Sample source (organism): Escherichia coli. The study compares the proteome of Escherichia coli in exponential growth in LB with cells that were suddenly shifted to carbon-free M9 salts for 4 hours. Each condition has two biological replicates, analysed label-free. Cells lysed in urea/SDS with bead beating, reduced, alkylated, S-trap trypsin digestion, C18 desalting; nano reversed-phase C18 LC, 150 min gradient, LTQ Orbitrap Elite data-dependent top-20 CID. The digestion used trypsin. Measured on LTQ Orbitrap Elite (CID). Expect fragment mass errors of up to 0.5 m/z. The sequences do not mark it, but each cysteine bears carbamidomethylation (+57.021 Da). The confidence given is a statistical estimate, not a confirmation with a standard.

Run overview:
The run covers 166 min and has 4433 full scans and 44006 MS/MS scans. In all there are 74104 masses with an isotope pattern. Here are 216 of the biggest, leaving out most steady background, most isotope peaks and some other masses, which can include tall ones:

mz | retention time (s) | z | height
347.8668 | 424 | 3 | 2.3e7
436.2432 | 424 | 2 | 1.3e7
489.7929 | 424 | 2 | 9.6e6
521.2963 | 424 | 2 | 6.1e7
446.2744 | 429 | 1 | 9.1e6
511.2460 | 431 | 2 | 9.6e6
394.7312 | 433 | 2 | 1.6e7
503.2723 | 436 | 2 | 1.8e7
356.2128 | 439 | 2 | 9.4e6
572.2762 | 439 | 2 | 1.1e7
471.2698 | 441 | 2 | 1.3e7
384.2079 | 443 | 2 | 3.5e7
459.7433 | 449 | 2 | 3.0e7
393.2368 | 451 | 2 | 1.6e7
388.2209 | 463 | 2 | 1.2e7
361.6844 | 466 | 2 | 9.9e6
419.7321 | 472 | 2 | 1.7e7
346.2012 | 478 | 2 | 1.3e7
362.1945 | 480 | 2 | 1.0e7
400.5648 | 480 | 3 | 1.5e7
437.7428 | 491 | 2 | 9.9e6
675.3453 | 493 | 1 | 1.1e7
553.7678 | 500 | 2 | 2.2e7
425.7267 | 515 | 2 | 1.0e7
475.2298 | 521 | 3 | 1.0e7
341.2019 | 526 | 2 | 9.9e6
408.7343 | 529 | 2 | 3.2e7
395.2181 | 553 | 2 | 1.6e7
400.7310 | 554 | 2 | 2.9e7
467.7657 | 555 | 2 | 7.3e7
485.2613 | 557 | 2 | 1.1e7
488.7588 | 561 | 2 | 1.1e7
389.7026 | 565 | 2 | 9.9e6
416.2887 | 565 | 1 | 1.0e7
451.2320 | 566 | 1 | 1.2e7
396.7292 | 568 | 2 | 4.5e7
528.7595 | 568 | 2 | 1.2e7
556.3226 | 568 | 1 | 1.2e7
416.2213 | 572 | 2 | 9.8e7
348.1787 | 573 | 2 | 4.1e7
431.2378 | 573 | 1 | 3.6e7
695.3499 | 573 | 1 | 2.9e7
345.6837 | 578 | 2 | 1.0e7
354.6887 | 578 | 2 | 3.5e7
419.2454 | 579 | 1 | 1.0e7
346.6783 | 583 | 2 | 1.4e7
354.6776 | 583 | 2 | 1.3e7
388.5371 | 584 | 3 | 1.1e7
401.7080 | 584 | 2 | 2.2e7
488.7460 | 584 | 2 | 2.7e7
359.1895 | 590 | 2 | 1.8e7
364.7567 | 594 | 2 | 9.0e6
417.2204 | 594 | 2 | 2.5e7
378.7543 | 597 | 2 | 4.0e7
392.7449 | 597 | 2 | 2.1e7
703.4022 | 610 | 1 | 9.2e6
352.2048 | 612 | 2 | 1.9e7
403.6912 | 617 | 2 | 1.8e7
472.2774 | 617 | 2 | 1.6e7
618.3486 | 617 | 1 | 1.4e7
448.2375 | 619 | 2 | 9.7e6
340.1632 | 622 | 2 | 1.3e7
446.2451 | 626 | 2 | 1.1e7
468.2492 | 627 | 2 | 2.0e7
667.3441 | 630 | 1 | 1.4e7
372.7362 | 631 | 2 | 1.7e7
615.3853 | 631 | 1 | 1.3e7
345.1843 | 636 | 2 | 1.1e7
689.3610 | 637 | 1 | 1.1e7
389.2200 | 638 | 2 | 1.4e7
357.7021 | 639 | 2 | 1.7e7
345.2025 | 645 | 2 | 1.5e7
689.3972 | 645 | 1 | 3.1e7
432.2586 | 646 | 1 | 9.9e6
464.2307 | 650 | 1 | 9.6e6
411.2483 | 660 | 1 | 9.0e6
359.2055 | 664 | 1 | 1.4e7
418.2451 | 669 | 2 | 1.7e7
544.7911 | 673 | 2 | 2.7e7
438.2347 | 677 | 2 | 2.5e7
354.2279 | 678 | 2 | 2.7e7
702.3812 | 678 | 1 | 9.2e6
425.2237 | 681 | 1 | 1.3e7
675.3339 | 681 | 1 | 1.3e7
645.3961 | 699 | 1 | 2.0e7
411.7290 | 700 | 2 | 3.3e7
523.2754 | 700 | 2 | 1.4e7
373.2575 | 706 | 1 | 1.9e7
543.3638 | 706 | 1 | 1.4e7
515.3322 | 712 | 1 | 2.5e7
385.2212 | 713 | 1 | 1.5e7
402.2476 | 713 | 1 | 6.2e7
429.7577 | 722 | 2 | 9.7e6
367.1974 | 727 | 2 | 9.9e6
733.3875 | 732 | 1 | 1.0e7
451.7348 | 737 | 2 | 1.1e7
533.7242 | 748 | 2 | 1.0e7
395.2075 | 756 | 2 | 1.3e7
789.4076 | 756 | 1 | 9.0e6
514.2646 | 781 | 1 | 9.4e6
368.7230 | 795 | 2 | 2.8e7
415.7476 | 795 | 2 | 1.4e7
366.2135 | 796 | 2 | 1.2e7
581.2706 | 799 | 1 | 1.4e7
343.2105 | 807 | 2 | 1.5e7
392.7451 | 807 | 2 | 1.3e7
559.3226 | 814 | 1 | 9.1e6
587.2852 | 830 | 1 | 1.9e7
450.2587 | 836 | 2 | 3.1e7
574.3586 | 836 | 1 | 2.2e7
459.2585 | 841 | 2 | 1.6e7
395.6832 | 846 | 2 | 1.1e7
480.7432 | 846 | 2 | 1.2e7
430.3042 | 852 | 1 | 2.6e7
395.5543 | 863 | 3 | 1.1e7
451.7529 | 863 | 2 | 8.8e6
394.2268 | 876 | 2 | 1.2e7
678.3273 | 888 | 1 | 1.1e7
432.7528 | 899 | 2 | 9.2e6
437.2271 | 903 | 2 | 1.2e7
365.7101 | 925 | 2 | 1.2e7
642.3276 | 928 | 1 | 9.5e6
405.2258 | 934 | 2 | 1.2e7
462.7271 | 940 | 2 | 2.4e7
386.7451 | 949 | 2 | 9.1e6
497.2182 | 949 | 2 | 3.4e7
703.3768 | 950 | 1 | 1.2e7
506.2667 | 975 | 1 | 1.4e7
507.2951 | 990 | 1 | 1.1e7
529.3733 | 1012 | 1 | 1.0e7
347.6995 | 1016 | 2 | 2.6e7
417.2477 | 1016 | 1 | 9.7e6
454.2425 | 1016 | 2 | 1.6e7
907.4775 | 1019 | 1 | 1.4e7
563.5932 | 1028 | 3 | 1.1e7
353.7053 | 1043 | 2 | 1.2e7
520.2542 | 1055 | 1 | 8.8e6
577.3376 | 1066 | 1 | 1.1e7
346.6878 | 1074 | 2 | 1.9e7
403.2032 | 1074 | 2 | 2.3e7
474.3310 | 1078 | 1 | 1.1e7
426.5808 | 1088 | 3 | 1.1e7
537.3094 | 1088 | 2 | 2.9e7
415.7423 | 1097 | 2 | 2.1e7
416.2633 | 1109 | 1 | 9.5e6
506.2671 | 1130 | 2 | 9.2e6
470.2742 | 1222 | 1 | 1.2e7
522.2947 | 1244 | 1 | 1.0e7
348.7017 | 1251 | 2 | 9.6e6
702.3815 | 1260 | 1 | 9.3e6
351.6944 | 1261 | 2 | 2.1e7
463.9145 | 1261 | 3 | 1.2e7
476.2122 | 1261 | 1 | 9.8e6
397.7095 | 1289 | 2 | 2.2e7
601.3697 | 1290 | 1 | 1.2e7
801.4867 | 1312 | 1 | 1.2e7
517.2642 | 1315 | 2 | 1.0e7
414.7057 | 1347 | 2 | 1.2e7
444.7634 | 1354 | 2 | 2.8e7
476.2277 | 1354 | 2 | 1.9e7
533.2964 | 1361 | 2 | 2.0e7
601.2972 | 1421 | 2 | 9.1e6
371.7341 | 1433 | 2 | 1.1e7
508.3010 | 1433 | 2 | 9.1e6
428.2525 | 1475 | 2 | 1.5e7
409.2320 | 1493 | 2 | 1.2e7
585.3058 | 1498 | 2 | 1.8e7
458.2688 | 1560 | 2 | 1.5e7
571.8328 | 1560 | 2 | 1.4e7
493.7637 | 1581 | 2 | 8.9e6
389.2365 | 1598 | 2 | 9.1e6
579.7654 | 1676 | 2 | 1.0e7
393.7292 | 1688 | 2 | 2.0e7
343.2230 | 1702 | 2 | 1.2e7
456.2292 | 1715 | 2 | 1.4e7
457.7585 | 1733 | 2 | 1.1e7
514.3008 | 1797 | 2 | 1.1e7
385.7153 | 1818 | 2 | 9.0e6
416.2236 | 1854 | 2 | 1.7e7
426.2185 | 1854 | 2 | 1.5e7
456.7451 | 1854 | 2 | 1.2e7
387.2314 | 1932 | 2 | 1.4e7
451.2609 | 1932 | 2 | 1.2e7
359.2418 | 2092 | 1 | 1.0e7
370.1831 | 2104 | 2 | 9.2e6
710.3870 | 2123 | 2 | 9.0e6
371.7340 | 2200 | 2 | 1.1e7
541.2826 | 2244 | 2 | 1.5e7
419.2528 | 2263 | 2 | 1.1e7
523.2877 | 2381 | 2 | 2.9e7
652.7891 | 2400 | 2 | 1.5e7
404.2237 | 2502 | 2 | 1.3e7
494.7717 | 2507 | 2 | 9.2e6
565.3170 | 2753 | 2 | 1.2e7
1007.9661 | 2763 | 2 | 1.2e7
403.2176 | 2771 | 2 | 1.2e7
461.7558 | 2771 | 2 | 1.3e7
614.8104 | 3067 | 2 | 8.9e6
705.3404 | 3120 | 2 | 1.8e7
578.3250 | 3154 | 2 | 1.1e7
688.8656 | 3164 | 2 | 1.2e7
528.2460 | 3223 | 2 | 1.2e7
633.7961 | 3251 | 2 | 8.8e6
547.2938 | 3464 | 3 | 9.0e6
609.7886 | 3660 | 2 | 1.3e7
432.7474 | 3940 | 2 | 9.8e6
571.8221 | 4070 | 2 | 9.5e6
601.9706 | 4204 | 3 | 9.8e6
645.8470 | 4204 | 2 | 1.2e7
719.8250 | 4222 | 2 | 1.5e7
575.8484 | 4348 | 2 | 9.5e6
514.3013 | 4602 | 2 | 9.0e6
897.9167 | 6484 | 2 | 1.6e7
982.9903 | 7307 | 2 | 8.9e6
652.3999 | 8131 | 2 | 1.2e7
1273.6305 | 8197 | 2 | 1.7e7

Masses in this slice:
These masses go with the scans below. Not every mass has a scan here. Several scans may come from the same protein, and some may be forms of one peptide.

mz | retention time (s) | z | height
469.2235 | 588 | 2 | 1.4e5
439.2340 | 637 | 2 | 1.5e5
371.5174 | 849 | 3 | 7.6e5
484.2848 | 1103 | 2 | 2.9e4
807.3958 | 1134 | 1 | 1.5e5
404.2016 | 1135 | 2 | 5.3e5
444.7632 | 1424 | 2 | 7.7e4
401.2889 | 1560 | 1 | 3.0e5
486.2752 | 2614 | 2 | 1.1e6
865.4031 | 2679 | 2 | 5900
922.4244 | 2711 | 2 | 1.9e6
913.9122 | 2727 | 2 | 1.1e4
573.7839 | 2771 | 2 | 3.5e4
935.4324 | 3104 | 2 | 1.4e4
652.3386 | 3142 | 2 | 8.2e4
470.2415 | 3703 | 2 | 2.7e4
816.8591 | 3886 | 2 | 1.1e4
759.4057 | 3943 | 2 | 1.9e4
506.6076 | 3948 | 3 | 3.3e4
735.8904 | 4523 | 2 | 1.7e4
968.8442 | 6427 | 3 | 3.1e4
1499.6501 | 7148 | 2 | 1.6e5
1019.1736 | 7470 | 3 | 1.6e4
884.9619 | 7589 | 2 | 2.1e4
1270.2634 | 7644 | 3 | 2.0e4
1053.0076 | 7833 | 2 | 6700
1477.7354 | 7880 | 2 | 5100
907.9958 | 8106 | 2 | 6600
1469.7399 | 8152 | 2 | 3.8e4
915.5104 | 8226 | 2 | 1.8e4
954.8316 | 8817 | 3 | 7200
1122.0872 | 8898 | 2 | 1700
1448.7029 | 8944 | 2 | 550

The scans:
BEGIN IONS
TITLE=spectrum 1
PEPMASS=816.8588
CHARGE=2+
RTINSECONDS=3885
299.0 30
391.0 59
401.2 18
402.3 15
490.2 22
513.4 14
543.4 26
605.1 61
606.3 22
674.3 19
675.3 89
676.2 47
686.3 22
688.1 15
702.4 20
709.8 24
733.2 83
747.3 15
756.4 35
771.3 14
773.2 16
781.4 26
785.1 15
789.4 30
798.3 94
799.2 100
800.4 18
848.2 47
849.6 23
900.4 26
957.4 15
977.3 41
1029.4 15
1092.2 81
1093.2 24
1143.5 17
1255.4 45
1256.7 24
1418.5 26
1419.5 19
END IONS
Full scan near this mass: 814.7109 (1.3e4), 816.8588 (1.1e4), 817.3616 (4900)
Peak annotations: y3 391.0; y4 490.2; a4 513.4; y5 605.1; y5 13C 606.3; y12^2 709.8; y7 733.2; b6 785.1; y8 848.2; b7 900.4; b8 957.4; y9 977.3; y10 1092.2; y10 13C 1093.2; b10 1143.5; y11 1255.4; y12 1418.5; y12 13C 1419.5
Possible sequences:
- ITYYDEDGADVSER, probability 99%

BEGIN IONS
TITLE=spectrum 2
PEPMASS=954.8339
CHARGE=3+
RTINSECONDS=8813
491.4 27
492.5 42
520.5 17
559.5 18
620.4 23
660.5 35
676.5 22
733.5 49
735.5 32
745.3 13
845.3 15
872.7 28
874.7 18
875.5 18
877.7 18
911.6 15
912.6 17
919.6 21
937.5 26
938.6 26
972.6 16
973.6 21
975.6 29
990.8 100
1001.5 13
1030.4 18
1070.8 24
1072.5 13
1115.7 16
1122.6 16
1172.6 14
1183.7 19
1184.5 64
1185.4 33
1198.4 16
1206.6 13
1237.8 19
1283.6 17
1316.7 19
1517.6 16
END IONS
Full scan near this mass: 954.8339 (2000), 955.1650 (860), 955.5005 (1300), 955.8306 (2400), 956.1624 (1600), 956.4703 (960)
Peak annotations: y4 491.4; y5 620.4; y6 733.5; b7 845.3; b9-17 1070.8; b10-17 1183.7
Possible sequences:
- QPNFTEKLELPSLQDFGALLEEQSK picked at isotope +1, probability 30%
- other, probability 70%

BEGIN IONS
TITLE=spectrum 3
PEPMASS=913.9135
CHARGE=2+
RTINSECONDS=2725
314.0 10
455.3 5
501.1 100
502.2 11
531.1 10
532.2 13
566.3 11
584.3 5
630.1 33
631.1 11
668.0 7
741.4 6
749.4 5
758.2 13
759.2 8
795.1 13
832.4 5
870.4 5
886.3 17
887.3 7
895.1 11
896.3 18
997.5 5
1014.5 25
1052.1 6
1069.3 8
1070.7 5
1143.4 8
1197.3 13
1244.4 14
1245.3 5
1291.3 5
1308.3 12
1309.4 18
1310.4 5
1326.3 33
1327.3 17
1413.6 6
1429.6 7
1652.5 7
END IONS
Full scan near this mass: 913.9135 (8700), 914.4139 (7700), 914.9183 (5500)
Peak annotations: y5 501.1; y5 13C 502.2; y6 630.1; y6 13C 631.1; y7 758.2; y7 13C 759.2; b7-18 795.1; y8 886.3; y8 13C 887.3; y9 1014.5; b9-17 1052.1; b9 1069.3; y10 1143.4; b10 1197.3; y11 1244.4; y11 13C 1245.3; b11-18 1308.3; b11-17 1309.4; b11-17 13C 1310.4; b11 1326.3; b11 13C 1327.3; y13 1429.6; b15 1652.5
Possible sequences:
- N[Ammonia-loss]NWGQTEQQQEPSAAR, probability 35%
- NN[Ammonia-loss]WGQTEQQQEPSAAR, probability 35%
- other, probability 30%
The doubt is over which residue is modified.

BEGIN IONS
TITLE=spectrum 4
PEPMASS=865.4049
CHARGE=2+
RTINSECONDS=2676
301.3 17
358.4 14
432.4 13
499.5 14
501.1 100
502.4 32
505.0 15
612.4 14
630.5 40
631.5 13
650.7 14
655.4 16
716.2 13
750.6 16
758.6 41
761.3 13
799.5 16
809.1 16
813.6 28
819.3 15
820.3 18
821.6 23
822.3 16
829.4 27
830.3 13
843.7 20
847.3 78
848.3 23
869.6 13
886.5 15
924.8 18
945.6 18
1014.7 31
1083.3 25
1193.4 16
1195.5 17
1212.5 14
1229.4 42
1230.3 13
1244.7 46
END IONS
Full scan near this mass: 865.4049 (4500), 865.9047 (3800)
Peak annotations: b2 301.3; b3 358.4; y5 501.1; y6-18 612.4; y6 630.5; y6 13C 631.5; b6 716.2; y7 758.6; y8-17 869.6; y8 886.5; y9 1014.7; b10 1229.4; b10 13C 1230.3; y11 1244.7
Possible sequences:
- NWGQTEQQQEPSAAR, probability 99%

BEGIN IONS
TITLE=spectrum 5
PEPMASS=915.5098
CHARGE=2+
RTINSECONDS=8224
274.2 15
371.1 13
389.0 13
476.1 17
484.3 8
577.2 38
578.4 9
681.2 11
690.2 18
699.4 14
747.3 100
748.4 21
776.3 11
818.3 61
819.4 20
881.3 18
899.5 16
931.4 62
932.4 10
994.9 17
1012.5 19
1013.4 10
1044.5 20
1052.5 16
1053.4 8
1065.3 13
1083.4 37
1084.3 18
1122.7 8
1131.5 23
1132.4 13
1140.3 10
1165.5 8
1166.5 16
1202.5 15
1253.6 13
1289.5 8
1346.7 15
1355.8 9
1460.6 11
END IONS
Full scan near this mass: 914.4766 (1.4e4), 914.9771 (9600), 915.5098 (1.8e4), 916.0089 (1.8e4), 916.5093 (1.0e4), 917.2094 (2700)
Peak annotations: y2 274.2; b3 371.1; y3 389.0; y4 476.1; b4 484.3; y5 577.2; b7-18 681.2; y6 690.2; b7 699.4; y7 747.3; y7 13C 748.4; y8 818.3; y8 13C 819.4; b9-18 881.3; y9 931.4; y9 13C 932.4; b10 1012.5; b10 13C 1013.4; y10 1044.5; b11 1083.4; b11 13C 1084.3; b12-18 1122.7; y11 1131.5; y11 13C 1132.4; y12 1202.5; b13 1253.6; y13 1289.5; y14 1346.7
Possible sequences:
- IEQLGSASLLAGLTSDVR, probability 99%

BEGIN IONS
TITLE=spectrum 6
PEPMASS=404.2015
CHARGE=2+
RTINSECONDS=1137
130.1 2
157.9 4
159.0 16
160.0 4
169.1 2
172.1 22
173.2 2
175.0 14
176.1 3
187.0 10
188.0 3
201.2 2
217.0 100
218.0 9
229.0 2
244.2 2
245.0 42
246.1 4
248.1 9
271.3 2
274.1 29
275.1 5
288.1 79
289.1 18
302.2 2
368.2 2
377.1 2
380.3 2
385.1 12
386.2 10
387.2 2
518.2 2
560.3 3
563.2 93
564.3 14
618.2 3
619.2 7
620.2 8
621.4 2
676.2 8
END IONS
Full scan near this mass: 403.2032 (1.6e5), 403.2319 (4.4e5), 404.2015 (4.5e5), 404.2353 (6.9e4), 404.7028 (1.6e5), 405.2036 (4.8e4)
Peak annotations: a2 217.0; b2 245.0; y2 248.1; a3 274.1; b5 560.3; y5 563.2; y5 13C 564.3; y6 676.2
Possible sequences:
- MIGEETK, probability 95%

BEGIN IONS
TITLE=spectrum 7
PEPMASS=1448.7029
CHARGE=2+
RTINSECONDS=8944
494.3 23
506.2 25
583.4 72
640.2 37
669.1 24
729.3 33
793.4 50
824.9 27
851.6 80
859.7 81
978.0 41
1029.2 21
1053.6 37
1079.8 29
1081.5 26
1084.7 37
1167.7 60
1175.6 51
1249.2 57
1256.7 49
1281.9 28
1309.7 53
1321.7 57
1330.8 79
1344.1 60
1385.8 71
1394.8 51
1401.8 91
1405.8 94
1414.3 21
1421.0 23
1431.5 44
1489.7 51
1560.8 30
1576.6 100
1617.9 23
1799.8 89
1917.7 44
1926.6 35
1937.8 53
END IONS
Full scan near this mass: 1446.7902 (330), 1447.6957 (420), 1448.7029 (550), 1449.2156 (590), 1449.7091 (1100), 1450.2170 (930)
Peak annotations: no ion series assigned
Possible sequences: not identified

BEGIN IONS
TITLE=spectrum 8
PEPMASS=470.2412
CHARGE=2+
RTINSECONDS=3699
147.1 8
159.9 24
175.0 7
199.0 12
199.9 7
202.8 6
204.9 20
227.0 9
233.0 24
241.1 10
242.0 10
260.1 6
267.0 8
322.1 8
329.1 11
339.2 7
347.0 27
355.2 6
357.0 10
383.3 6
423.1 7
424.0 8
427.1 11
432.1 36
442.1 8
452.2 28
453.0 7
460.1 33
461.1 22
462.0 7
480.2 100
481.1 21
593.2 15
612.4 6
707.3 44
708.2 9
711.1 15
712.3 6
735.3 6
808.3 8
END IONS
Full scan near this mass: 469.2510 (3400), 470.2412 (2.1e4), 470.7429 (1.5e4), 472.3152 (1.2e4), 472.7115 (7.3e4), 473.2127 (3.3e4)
Peak annotations: y1 175.0; a2 204.9; b2 233.0; y2 322.1; b3-18 329.1; b3 347.0; y3 423.1; a4 432.1; b4-18 442.1; b4 460.1; y4 480.2; y4 13C 481.1; y5 593.2; y6 707.3; y6 13C 708.2; y7 808.3
Possible sequences:
- MTNIGTFR, probability 99%

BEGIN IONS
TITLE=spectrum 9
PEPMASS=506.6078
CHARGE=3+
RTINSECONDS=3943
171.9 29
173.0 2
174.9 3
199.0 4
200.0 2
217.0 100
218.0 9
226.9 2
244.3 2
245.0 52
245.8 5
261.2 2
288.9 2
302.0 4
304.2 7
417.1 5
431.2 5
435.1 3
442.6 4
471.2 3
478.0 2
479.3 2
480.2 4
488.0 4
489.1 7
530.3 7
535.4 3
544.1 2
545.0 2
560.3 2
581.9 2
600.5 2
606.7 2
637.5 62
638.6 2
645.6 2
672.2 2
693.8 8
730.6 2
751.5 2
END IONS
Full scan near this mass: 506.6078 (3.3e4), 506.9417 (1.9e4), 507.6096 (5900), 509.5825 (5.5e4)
Peak annotations: y1 174.9; a2 217.0; b2 245.0; b3 302.0; y2 304.2; y3 417.1; b4 431.2; y4 530.3; y11^2 637.5; y12^2 693.8
Possible sequences:
- MIGEETKAQILER, probability 99%

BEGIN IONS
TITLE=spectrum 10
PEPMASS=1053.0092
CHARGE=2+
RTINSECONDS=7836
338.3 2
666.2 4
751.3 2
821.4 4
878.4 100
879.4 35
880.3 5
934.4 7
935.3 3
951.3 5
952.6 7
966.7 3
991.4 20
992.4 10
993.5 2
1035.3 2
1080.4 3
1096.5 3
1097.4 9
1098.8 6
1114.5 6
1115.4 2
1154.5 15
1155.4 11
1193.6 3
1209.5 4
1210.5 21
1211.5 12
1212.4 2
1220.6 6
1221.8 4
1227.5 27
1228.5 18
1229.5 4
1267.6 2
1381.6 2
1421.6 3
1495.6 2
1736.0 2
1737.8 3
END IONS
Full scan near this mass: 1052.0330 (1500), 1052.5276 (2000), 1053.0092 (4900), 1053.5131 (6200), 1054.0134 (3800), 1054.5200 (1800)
Peak annotations: y2 338.3; y5 666.2; b7-17 821.4; y7 878.4; y7 13C 879.4; b8-17 934.4; b8-17 13C 935.3; b8 951.3; y8 991.4; y8 13C 992.4; b9-18 1096.5; b9-17 1097.4; b9 1114.5; b9 13C 1115.4; y9 1154.5; y9 13C 1155.4; b10-18 1209.5; b10-17 1210.5; b10-17 13C 1211.5; b10 1227.5; b10 13C 1228.5; y10 1267.6; y11 1381.6; b12-18 1421.6; y12 1495.6
Possible sequences:
- AEYVFNNLYIPDAQEYR, probability 99%

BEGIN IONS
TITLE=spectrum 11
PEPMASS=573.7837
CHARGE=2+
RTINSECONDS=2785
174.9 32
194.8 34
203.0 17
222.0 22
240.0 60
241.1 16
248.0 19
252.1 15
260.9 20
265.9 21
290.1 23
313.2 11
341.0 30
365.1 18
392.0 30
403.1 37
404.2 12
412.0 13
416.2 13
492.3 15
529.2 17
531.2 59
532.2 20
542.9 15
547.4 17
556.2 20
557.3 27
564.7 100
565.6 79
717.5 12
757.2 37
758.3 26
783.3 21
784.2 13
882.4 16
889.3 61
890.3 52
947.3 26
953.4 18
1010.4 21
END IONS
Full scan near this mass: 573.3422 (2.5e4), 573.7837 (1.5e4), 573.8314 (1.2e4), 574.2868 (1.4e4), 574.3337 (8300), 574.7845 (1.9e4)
Peak annotations: y1 174.9; y2 290.1; b3-18 341.0; y3 403.1; y3 13C 404.2; b4-18 412.0; y4 531.2; y4 13C 532.2; parent-18^2 564.7; y5 717.5
Possible sequences:
- ENDAWKIDR, probability 98%

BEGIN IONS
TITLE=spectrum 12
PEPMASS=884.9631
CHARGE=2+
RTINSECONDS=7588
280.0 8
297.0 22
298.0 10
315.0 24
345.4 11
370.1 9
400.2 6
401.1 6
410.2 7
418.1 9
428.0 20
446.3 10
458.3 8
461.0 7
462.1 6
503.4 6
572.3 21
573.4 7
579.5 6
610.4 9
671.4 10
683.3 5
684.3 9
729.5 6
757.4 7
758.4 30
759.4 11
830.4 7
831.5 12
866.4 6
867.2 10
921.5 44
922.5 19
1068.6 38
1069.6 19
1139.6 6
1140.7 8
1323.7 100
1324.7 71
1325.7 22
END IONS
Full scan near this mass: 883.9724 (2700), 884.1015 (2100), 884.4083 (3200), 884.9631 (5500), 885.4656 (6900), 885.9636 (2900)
Peak annotations: b3-18 297.0; b3 315.0; y3 345.4; a4 418.1; b4 446.3; y4 458.3; y5 572.3; y5 13C 573.4; y6 671.4; b7-18 683.3; b7-17 684.3; y7 758.4; y7 13C 759.4; b8-18 830.4; y8 921.5; y8 13C 922.5; y9 1068.6; y9 13C 1069.6; y10 1139.6; y12 1323.7; y12 13C 1324.7
Possible sequences:
- LNSMPSAFYSVNLVAR, probability 99%

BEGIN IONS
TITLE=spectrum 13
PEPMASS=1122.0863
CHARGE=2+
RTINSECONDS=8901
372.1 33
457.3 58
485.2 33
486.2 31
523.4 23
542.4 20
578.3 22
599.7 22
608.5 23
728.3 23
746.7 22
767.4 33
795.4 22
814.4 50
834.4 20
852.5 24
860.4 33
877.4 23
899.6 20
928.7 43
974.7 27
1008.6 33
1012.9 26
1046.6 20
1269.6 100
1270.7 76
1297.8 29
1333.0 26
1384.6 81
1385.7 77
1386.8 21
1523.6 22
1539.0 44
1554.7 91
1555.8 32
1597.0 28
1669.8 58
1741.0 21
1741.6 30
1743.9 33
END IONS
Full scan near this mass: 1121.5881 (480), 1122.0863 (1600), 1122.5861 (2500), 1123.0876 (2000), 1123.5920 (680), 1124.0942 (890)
Peak annotations: no ion series assigned
Possible sequences: no reliable match

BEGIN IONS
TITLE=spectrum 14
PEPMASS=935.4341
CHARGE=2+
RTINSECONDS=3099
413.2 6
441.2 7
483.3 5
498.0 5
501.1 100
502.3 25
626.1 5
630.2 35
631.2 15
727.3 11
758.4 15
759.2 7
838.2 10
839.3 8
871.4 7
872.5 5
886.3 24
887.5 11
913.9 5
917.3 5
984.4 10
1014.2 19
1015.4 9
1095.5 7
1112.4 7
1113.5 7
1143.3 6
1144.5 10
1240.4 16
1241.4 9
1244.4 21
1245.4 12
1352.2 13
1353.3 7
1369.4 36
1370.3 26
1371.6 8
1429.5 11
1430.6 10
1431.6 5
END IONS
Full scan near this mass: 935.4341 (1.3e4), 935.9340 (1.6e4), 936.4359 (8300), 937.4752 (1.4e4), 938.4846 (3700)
Relative to scan 4, the neutral mass is about 140.06 Da heavier. The peaks in common include that scan's y5, y6, y7, y8, y9 and y11. Moved by the same mass: scan 4's b2 to 441.2 (b3 here), b3 to 498.0 (b4 here), b10 to 1369.4 (b11 here).
Peak annotations: a3 413.2; b3 441.2; b4 498.0; y5 501.1; y5 13C 502.3; b5 626.1; y6 630.2; y6 13C 631.2; b6 727.3; y7 758.4; y7 13C 759.2; b7-18 838.2; y8 886.3; b8 984.4; y9 1014.2; y9 13C 1015.4; b9-17 1095.5; b9 1112.4; y10 1143.3; b10 1240.4; b10 13C 1241.4; y11 1244.4; y11 13C 1245.4; b11 1369.4; b11 13C 1370.3; y13 1429.5; y13 13C 1430.6
Possible sequences:
- [Delta:H(2)C(2)]-NNWGQTEQQQEPSAAR, probability 85%
- other, probability 15%

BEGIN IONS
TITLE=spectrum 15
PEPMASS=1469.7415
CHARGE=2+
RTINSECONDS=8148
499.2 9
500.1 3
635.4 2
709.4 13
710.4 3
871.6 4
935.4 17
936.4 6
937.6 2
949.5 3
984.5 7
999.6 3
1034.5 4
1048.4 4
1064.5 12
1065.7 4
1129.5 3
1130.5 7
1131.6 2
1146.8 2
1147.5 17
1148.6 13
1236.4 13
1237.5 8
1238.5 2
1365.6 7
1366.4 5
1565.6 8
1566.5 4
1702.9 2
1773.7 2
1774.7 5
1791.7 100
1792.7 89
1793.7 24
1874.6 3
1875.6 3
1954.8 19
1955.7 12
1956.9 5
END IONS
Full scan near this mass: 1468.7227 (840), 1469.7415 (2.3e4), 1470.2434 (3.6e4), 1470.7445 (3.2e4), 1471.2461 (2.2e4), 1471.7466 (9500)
Peak annotations: y4 499.2; y4 13C 500.1; y6 709.4; y6 13C 710.4; b8 871.6; y8 935.4; y8 13C 936.4; b9 984.5; y18^2 1034.5; y9 1064.5; y9 13C 1065.7; b10-18 1129.5; b10-17 1130.5; b10-17 13C 1131.6; b10 1147.5; b10 13C 1148.6; y11 1236.4; y11 13C 1237.5; y12 1365.6; y12 13C 1366.4; y14 1565.6; y14 13C 1566.5; b15 1702.9; y16-18 1773.7; y16-17 1774.7; y16 1791.7; y16 13C 1792.7; b17 1874.6; b17 13C 1875.6; y17 1954.8; y17 13C 1955.7
Possible sequences:
- MNIVVAQDLYPESLEGDEPEPLPQVR, probability 90%

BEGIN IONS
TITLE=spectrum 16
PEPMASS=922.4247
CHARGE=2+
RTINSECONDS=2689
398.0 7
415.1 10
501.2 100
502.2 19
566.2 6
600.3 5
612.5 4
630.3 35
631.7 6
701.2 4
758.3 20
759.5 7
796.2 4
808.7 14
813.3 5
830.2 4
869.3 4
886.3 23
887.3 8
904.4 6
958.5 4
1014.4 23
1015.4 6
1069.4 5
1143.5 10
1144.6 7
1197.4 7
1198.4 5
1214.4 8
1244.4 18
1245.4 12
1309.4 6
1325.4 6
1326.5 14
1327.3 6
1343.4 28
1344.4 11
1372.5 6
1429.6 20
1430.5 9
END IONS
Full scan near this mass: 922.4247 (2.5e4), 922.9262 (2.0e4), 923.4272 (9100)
Relative to scan 14, the neutral mass is about 26.02 Da lighter. Shared peaks include that scan's y5, y6, y7, y8, y9, y10, y11 and y13. Shifted by that mass: that scan's b3 to 415.1, b5 to 600.3, b6 to 701.2, b8 to 958.5, b10 to 1214.4.
Peak annotations: b3-17 398.0; b3 415.1; y5 501.2; y5 13C 502.2; b5 600.3; y6 630.3; b6 701.2; y7 758.3; y14^2 808.7; b7-17 813.3; b7 830.2; y8-17 869.3; y8 886.3; y8 13C 887.3; b8 958.5; y9 1014.4; y9 13C 1015.4; b9-17 1069.4; y10 1143.5; y10 13C 1144.6; b10-17 1197.4; b10-17 13C 1198.4; b10 1214.4; y11 1244.4; y11 13C 1245.4; b11-18 1325.4; b11-17 1326.5; b11-17 13C 1327.3; b11 1343.4; b11 13C 1344.4; y12 1372.5; y13 1429.6; y13 13C 1430.5
Possible sequences:
- NNWGQTEQQQEPSAAR, probability 99%

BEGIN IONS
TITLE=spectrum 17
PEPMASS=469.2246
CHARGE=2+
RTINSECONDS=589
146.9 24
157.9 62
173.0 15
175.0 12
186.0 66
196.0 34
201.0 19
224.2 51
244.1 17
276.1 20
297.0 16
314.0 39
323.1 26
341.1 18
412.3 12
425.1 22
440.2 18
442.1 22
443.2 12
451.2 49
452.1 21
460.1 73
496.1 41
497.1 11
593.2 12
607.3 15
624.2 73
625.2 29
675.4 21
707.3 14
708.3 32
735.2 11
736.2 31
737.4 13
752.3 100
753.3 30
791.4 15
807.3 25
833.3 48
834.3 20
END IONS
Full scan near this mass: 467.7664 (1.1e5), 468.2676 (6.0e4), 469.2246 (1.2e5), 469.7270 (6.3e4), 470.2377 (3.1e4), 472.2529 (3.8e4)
Peak annotations: y1 146.9; a2 157.9; b2 186.0; y2 276.1; b3-17 297.0; b3 314.0; y7^2 412.3; b4-17 425.1; b4 442.1; parent-18^2 460.1; y4 496.1; y4 13C 497.1; y5 624.2; y5 13C 625.2; y6-17 735.2; y6 752.3; y6 13C 753.3; b7 791.4
Possible sequences:
- NAQQGYEK, probability 99%

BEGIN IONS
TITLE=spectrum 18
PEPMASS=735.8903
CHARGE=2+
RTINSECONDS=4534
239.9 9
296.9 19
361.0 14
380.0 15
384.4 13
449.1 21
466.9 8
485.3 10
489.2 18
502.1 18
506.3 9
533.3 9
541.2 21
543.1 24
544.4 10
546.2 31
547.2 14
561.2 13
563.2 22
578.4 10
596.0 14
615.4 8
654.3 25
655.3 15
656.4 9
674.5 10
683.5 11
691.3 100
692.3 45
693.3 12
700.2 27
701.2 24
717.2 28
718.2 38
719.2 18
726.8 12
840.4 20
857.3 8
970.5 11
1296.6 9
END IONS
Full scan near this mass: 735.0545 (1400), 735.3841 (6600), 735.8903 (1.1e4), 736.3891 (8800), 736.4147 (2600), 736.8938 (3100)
Peak annotations: b2 239.9; b3 296.9; b5-18 466.9; b5 485.3; y4-17 541.2; y9^2 544.4; y5-17 654.3; parent-18^2 726.8; y7-17 840.4; y7 857.3; b12 1296.6
Possible sequences:
- [Gln->pyro-Glu]-QQGSTESVLNLRR, probability 99%

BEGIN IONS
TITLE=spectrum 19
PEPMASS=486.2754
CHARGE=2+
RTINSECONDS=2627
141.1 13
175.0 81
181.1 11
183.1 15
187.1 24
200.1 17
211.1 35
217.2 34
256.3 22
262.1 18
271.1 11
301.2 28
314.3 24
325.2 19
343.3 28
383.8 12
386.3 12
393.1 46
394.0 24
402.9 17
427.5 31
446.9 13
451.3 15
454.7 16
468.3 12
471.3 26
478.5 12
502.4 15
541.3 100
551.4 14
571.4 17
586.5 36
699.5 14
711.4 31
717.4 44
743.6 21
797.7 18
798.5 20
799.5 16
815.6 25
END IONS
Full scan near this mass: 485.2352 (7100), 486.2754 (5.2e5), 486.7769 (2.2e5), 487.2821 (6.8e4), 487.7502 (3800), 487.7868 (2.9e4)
Peak annotations: no ion series assigned
Possible sequences: no peptide assigned

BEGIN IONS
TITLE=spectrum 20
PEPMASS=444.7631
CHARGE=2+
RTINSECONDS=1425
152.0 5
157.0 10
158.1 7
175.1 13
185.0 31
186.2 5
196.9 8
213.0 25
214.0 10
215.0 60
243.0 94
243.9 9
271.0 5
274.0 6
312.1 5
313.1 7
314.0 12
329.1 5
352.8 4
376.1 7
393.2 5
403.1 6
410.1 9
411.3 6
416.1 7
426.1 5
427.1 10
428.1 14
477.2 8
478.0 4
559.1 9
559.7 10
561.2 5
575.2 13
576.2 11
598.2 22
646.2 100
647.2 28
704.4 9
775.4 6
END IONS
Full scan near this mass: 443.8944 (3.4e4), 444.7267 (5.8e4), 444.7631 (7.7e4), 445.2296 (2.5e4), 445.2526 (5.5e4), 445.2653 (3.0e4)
Peak annotations: y1-18 157.0; y1 175.1; a2 215.0; b2 243.0; y2-18 313.1; b3 314.0; b4 427.1; y4 575.2; y5 646.2; y5 13C 647.2; y6 775.4
Possible sequences:
- LEALMRR, probability 65%
- AIQVTTGAK, probability 5%
- other, probability 30%
The fragments do not clearly separate these candidates.

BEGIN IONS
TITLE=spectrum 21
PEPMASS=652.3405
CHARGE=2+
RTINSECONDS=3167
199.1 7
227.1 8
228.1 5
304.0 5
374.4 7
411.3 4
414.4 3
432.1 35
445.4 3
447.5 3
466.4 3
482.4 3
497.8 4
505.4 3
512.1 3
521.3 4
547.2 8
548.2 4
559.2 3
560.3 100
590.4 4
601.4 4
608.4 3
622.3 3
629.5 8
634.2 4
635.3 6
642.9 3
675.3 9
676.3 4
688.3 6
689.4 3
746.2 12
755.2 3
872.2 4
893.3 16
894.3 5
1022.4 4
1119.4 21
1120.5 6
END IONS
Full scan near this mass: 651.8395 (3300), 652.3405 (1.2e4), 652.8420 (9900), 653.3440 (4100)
Peak annotations: y2 304.0; y3 432.1; y4 547.2; y4 13C 548.2; y9^2 560.3; y5 675.3; y5 13C 676.3; y6 746.2; b8 872.2; y7 893.3; y7 13C 894.3; y8 1022.4; y9 1119.4; y9 13C 1120.5
Possible sequences:
- ALPEFAQDKER, probability 99%

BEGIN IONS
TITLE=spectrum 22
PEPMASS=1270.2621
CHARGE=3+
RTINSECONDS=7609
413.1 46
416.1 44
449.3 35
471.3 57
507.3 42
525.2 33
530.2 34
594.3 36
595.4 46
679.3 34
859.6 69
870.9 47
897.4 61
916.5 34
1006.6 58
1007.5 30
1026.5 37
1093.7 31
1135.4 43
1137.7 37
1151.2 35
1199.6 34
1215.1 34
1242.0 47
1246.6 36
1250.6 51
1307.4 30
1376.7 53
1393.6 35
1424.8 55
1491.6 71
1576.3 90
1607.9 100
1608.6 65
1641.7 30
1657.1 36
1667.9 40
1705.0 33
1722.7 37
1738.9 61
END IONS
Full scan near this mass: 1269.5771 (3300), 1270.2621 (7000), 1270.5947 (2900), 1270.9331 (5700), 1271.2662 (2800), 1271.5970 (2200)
Peak annotations: y7 859.6; b10 1137.7; b11 1250.6; y24^2 or b12-17 1393.6; y14 1641.7
Possible sequences:
- M[Oxidation]ICYGASSHNLCFLVPGEDAEQVVQKLHSNLFE, probability 55%
- other, probability 45%

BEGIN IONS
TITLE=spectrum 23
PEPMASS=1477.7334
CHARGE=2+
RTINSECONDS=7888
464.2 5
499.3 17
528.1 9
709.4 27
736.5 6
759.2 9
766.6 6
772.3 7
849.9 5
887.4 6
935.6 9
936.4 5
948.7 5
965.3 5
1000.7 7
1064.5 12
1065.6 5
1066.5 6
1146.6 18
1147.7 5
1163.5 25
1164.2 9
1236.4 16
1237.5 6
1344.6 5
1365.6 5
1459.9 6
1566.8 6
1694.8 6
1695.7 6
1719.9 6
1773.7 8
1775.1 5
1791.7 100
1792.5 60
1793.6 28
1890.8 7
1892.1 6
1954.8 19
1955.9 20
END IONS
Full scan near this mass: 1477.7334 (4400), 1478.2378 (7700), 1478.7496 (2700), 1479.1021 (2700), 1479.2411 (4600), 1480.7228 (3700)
Relative to scan 15, this peptide measures about 15.98 Da heavier. The peaks in common include that scan's y4, y6, y8, y9, y11, y12, y16 and y17. Shifted by that mass: scan 15's b8 to 887.4, b10 to 1163.5, b17 to 1890.8.
Peak annotations: y4 499.3; y6 709.4; b7 772.3; b8 887.4; y8 935.6; y8 13C 936.4; y9 1064.5; y9 13C 1065.6; b10-17 1146.6; b10-17 13C 1147.7; b10 1163.5; y11 1236.4; y11 13C 1237.5; y12 1365.6; y15 1694.8; y15 13C 1695.7; y16-18 1773.7; y16 1791.7; y16 13C 1792.5; b17 1890.8; y17 1954.8; y17 13C 1955.9
Possible sequences:
- M[Oxidation]NIVVAQDLYPESLEGDEPEPLPQVR, probability 90%

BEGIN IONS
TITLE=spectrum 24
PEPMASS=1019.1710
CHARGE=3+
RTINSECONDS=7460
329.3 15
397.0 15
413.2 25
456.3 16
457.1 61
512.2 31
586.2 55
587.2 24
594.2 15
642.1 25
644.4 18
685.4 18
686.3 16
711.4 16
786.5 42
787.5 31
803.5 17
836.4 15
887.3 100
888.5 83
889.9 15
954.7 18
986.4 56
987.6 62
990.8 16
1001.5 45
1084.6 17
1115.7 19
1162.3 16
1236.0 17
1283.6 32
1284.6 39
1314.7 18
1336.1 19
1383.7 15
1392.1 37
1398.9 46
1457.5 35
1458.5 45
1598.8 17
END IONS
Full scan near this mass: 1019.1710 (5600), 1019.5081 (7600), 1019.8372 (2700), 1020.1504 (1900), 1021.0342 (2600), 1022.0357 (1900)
Peak annotations: y3 329.3; y5 457.1; y6 586.2; y6 13C 587.2; y12^2 594.2; y13^2 642.1; y7 685.4; y8 786.5; y9 887.3; y10 986.4; b20^2 1084.6; y11 1115.7; y13 1283.6; b27^2 1392.1; y14 1398.9; b13 1457.5
Possible sequences:
- ICLFTVSDDGHLVAQDPAEVTTVEGAGPR picked at isotope +1, probability 90%

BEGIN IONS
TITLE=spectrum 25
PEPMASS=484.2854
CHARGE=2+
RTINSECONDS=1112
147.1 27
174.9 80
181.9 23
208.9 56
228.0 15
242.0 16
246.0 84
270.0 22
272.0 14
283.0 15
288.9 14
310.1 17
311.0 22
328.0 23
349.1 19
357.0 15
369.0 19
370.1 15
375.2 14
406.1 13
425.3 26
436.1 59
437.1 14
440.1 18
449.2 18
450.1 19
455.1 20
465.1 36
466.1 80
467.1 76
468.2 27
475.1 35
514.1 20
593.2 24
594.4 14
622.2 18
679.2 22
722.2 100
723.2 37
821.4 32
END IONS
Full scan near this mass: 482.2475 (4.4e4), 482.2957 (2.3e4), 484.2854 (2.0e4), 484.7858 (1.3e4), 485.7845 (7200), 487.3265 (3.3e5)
Peak annotations: y1 147.1; y2-18 228.0; a2 242.0; y2 246.0; b2 270.0; b3-18 349.1; y3-18 357.0; y3 375.2; y7^2 406.1; parent-18^2 475.1; b5 593.2; b6 722.2; b6 13C 723.2; b7 821.4
Possible sequences:
- RLPPEEVK, probability 98%

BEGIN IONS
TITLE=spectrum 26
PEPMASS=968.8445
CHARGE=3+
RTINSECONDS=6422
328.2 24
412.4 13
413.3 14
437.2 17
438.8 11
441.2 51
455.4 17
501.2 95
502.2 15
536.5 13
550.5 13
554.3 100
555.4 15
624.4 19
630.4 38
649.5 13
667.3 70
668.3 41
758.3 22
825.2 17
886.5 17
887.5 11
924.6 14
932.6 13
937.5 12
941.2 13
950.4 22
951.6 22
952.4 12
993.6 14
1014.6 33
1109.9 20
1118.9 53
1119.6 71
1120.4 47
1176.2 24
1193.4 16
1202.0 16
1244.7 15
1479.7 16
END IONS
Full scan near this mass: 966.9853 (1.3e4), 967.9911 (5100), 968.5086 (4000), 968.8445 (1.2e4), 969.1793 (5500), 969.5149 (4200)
Peak annotations: a4 413.3; b4 441.2; y5 501.2; y5 13C 502.2; b5 554.3; b5 13C 555.4; y6 630.4; b6-18 649.5; b6 667.3; y7 758.3; y8 886.5; y8 13C 887.5; b9 932.6; y9 1014.6; y20^2 1118.9; b21^2 1202.0; y11 1244.7
Possible sequences:
- ILDVLIPPAKNNWGQTEQQQEPSAAR picked at isotope +1, probability 85%
- other, probability 15%

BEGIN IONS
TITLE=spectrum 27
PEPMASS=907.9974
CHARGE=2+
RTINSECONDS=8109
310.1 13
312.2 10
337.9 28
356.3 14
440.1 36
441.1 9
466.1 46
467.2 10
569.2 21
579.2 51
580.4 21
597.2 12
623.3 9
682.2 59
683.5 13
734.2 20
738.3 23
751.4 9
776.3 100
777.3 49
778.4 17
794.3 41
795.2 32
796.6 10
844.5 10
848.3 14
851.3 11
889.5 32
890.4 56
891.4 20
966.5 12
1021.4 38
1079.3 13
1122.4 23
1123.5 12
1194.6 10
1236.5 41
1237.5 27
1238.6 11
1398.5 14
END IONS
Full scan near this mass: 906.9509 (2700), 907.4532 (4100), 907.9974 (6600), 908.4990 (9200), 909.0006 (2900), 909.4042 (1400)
Peak annotations: a3 310.1; y2 312.2; b3 337.9; y3 440.1; y3 13C 441.1; b4 466.1; b4 13C 467.2; y4 569.2; b5 579.2; b5 13C 580.4; y5 682.2; b7-18 776.3; b7-18 13C 777.3; b7 794.3; b8-18 889.5; b8-17 890.4; b8-17 13C 891.4; y8 1021.4; y9 1122.4; y9 13C 1123.5; y10 1236.5; y10 13C 1237.5
Possible sequences:
- [Gln->pyro-Glu]-QLIQLNTLPELEQHR, probability 99%

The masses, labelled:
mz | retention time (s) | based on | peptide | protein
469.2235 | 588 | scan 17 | NAQQGYEK | yehZ
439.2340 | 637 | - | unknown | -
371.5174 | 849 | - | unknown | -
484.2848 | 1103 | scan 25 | RLPPEEVK | proY
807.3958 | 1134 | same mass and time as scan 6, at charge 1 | MIGEETK | trpB
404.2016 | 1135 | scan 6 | MIGEETK | trpB
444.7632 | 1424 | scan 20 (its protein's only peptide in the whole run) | LEALMRR (uncertain) | qseB, if the peptide is right (rests on one peptide)
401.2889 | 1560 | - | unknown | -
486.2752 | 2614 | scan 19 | unknown | -
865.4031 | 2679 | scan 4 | NWGQTEQQQEPSAAR | hslU
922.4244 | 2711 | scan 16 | NNWGQTEQQQEPSAAR | hslU
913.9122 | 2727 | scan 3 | N[Ammonia-loss]NWGQTEQQQEPSAAR (only a guess) | hslU, if the peptide is right
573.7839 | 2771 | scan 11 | ENDAWKIDR | pdxH
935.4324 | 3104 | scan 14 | [Delta:H(2)C(2)]-NNWGQTEQQQEPSAAR | hslU
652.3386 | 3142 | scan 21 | ALPEFAQDKER | dppD
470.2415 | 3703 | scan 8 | MTNIGTFR | ybdG
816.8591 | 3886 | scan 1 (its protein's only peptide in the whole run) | ITYYDEDGADVSER | radD (rests on one peptide)
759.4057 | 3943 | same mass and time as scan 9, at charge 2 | MIGEETKAQILER | trpB
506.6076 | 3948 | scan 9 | MIGEETKAQILER | trpB
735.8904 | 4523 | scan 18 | [Gln->pyro-Glu]-QQGSTESVLNLRR | ybdG
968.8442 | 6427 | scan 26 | ILDVLIPPAKNNWGQTEQQQEPSAAR picked at isotope +1 | hslU
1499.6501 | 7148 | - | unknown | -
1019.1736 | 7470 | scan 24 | ICLFTVSDDGHLVAQDPAEVTTVEGAGPR picked at isotope +1 | pgl
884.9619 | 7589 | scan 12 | LNSMPSAFYSVNLVAR | hemG
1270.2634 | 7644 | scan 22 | M[Oxidation]ICYGASSHNLCFLVPGEDAEQVVQKLHSNLFE (uncertain) | lysC, if the peptide is right
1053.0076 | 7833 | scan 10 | AEYVFNNLYIPDAQEYR | yojI
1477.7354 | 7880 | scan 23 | M[Oxidation]NIVVAQDLYPESLEGDEPEPLPQVR | nudE
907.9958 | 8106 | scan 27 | [Gln->pyro-Glu]-QLIQLNTLPELEQHR | malT
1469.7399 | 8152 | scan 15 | MNIVVAQDLYPESLEGDEPEPLPQVR | nudE
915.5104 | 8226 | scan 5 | IEQLGSASLLAGLTSDVR | yojI
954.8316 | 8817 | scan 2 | QPNFTEKLELPSLQDFGALLEEQSK picked at isotope +1 (only a guess) | aceE, if the peptide is right
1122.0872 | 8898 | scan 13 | unknown | -
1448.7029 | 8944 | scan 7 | unknown | -

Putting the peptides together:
- Scans 4, 14, 16 and 26: 3 peptides of ATP-dependent protease ATPase subunit HslU (hslU, P0A6H6). These scans cover residues 131-156 of its 443 residues. Scan 3 may belong here too.
- Scans 5 and 10: 2 peptides of ABC transporter ATP-binding/permease protein YojI (yojI, P33941). These scans cover residues 99-116 and 206-222 of its 547 residues.
- Scans 6 and 9: 2 peptides of Tryptophan synthase beta chain (trpB, Q8X7B6). These scans cover residues 207-219 of its 397 residues.
- Scans 8 and 18: 2 peptides of Mechanosensing system component YbdG (ybdG, P0AAT4). These scans cover residues 308-328 of its 415 residues.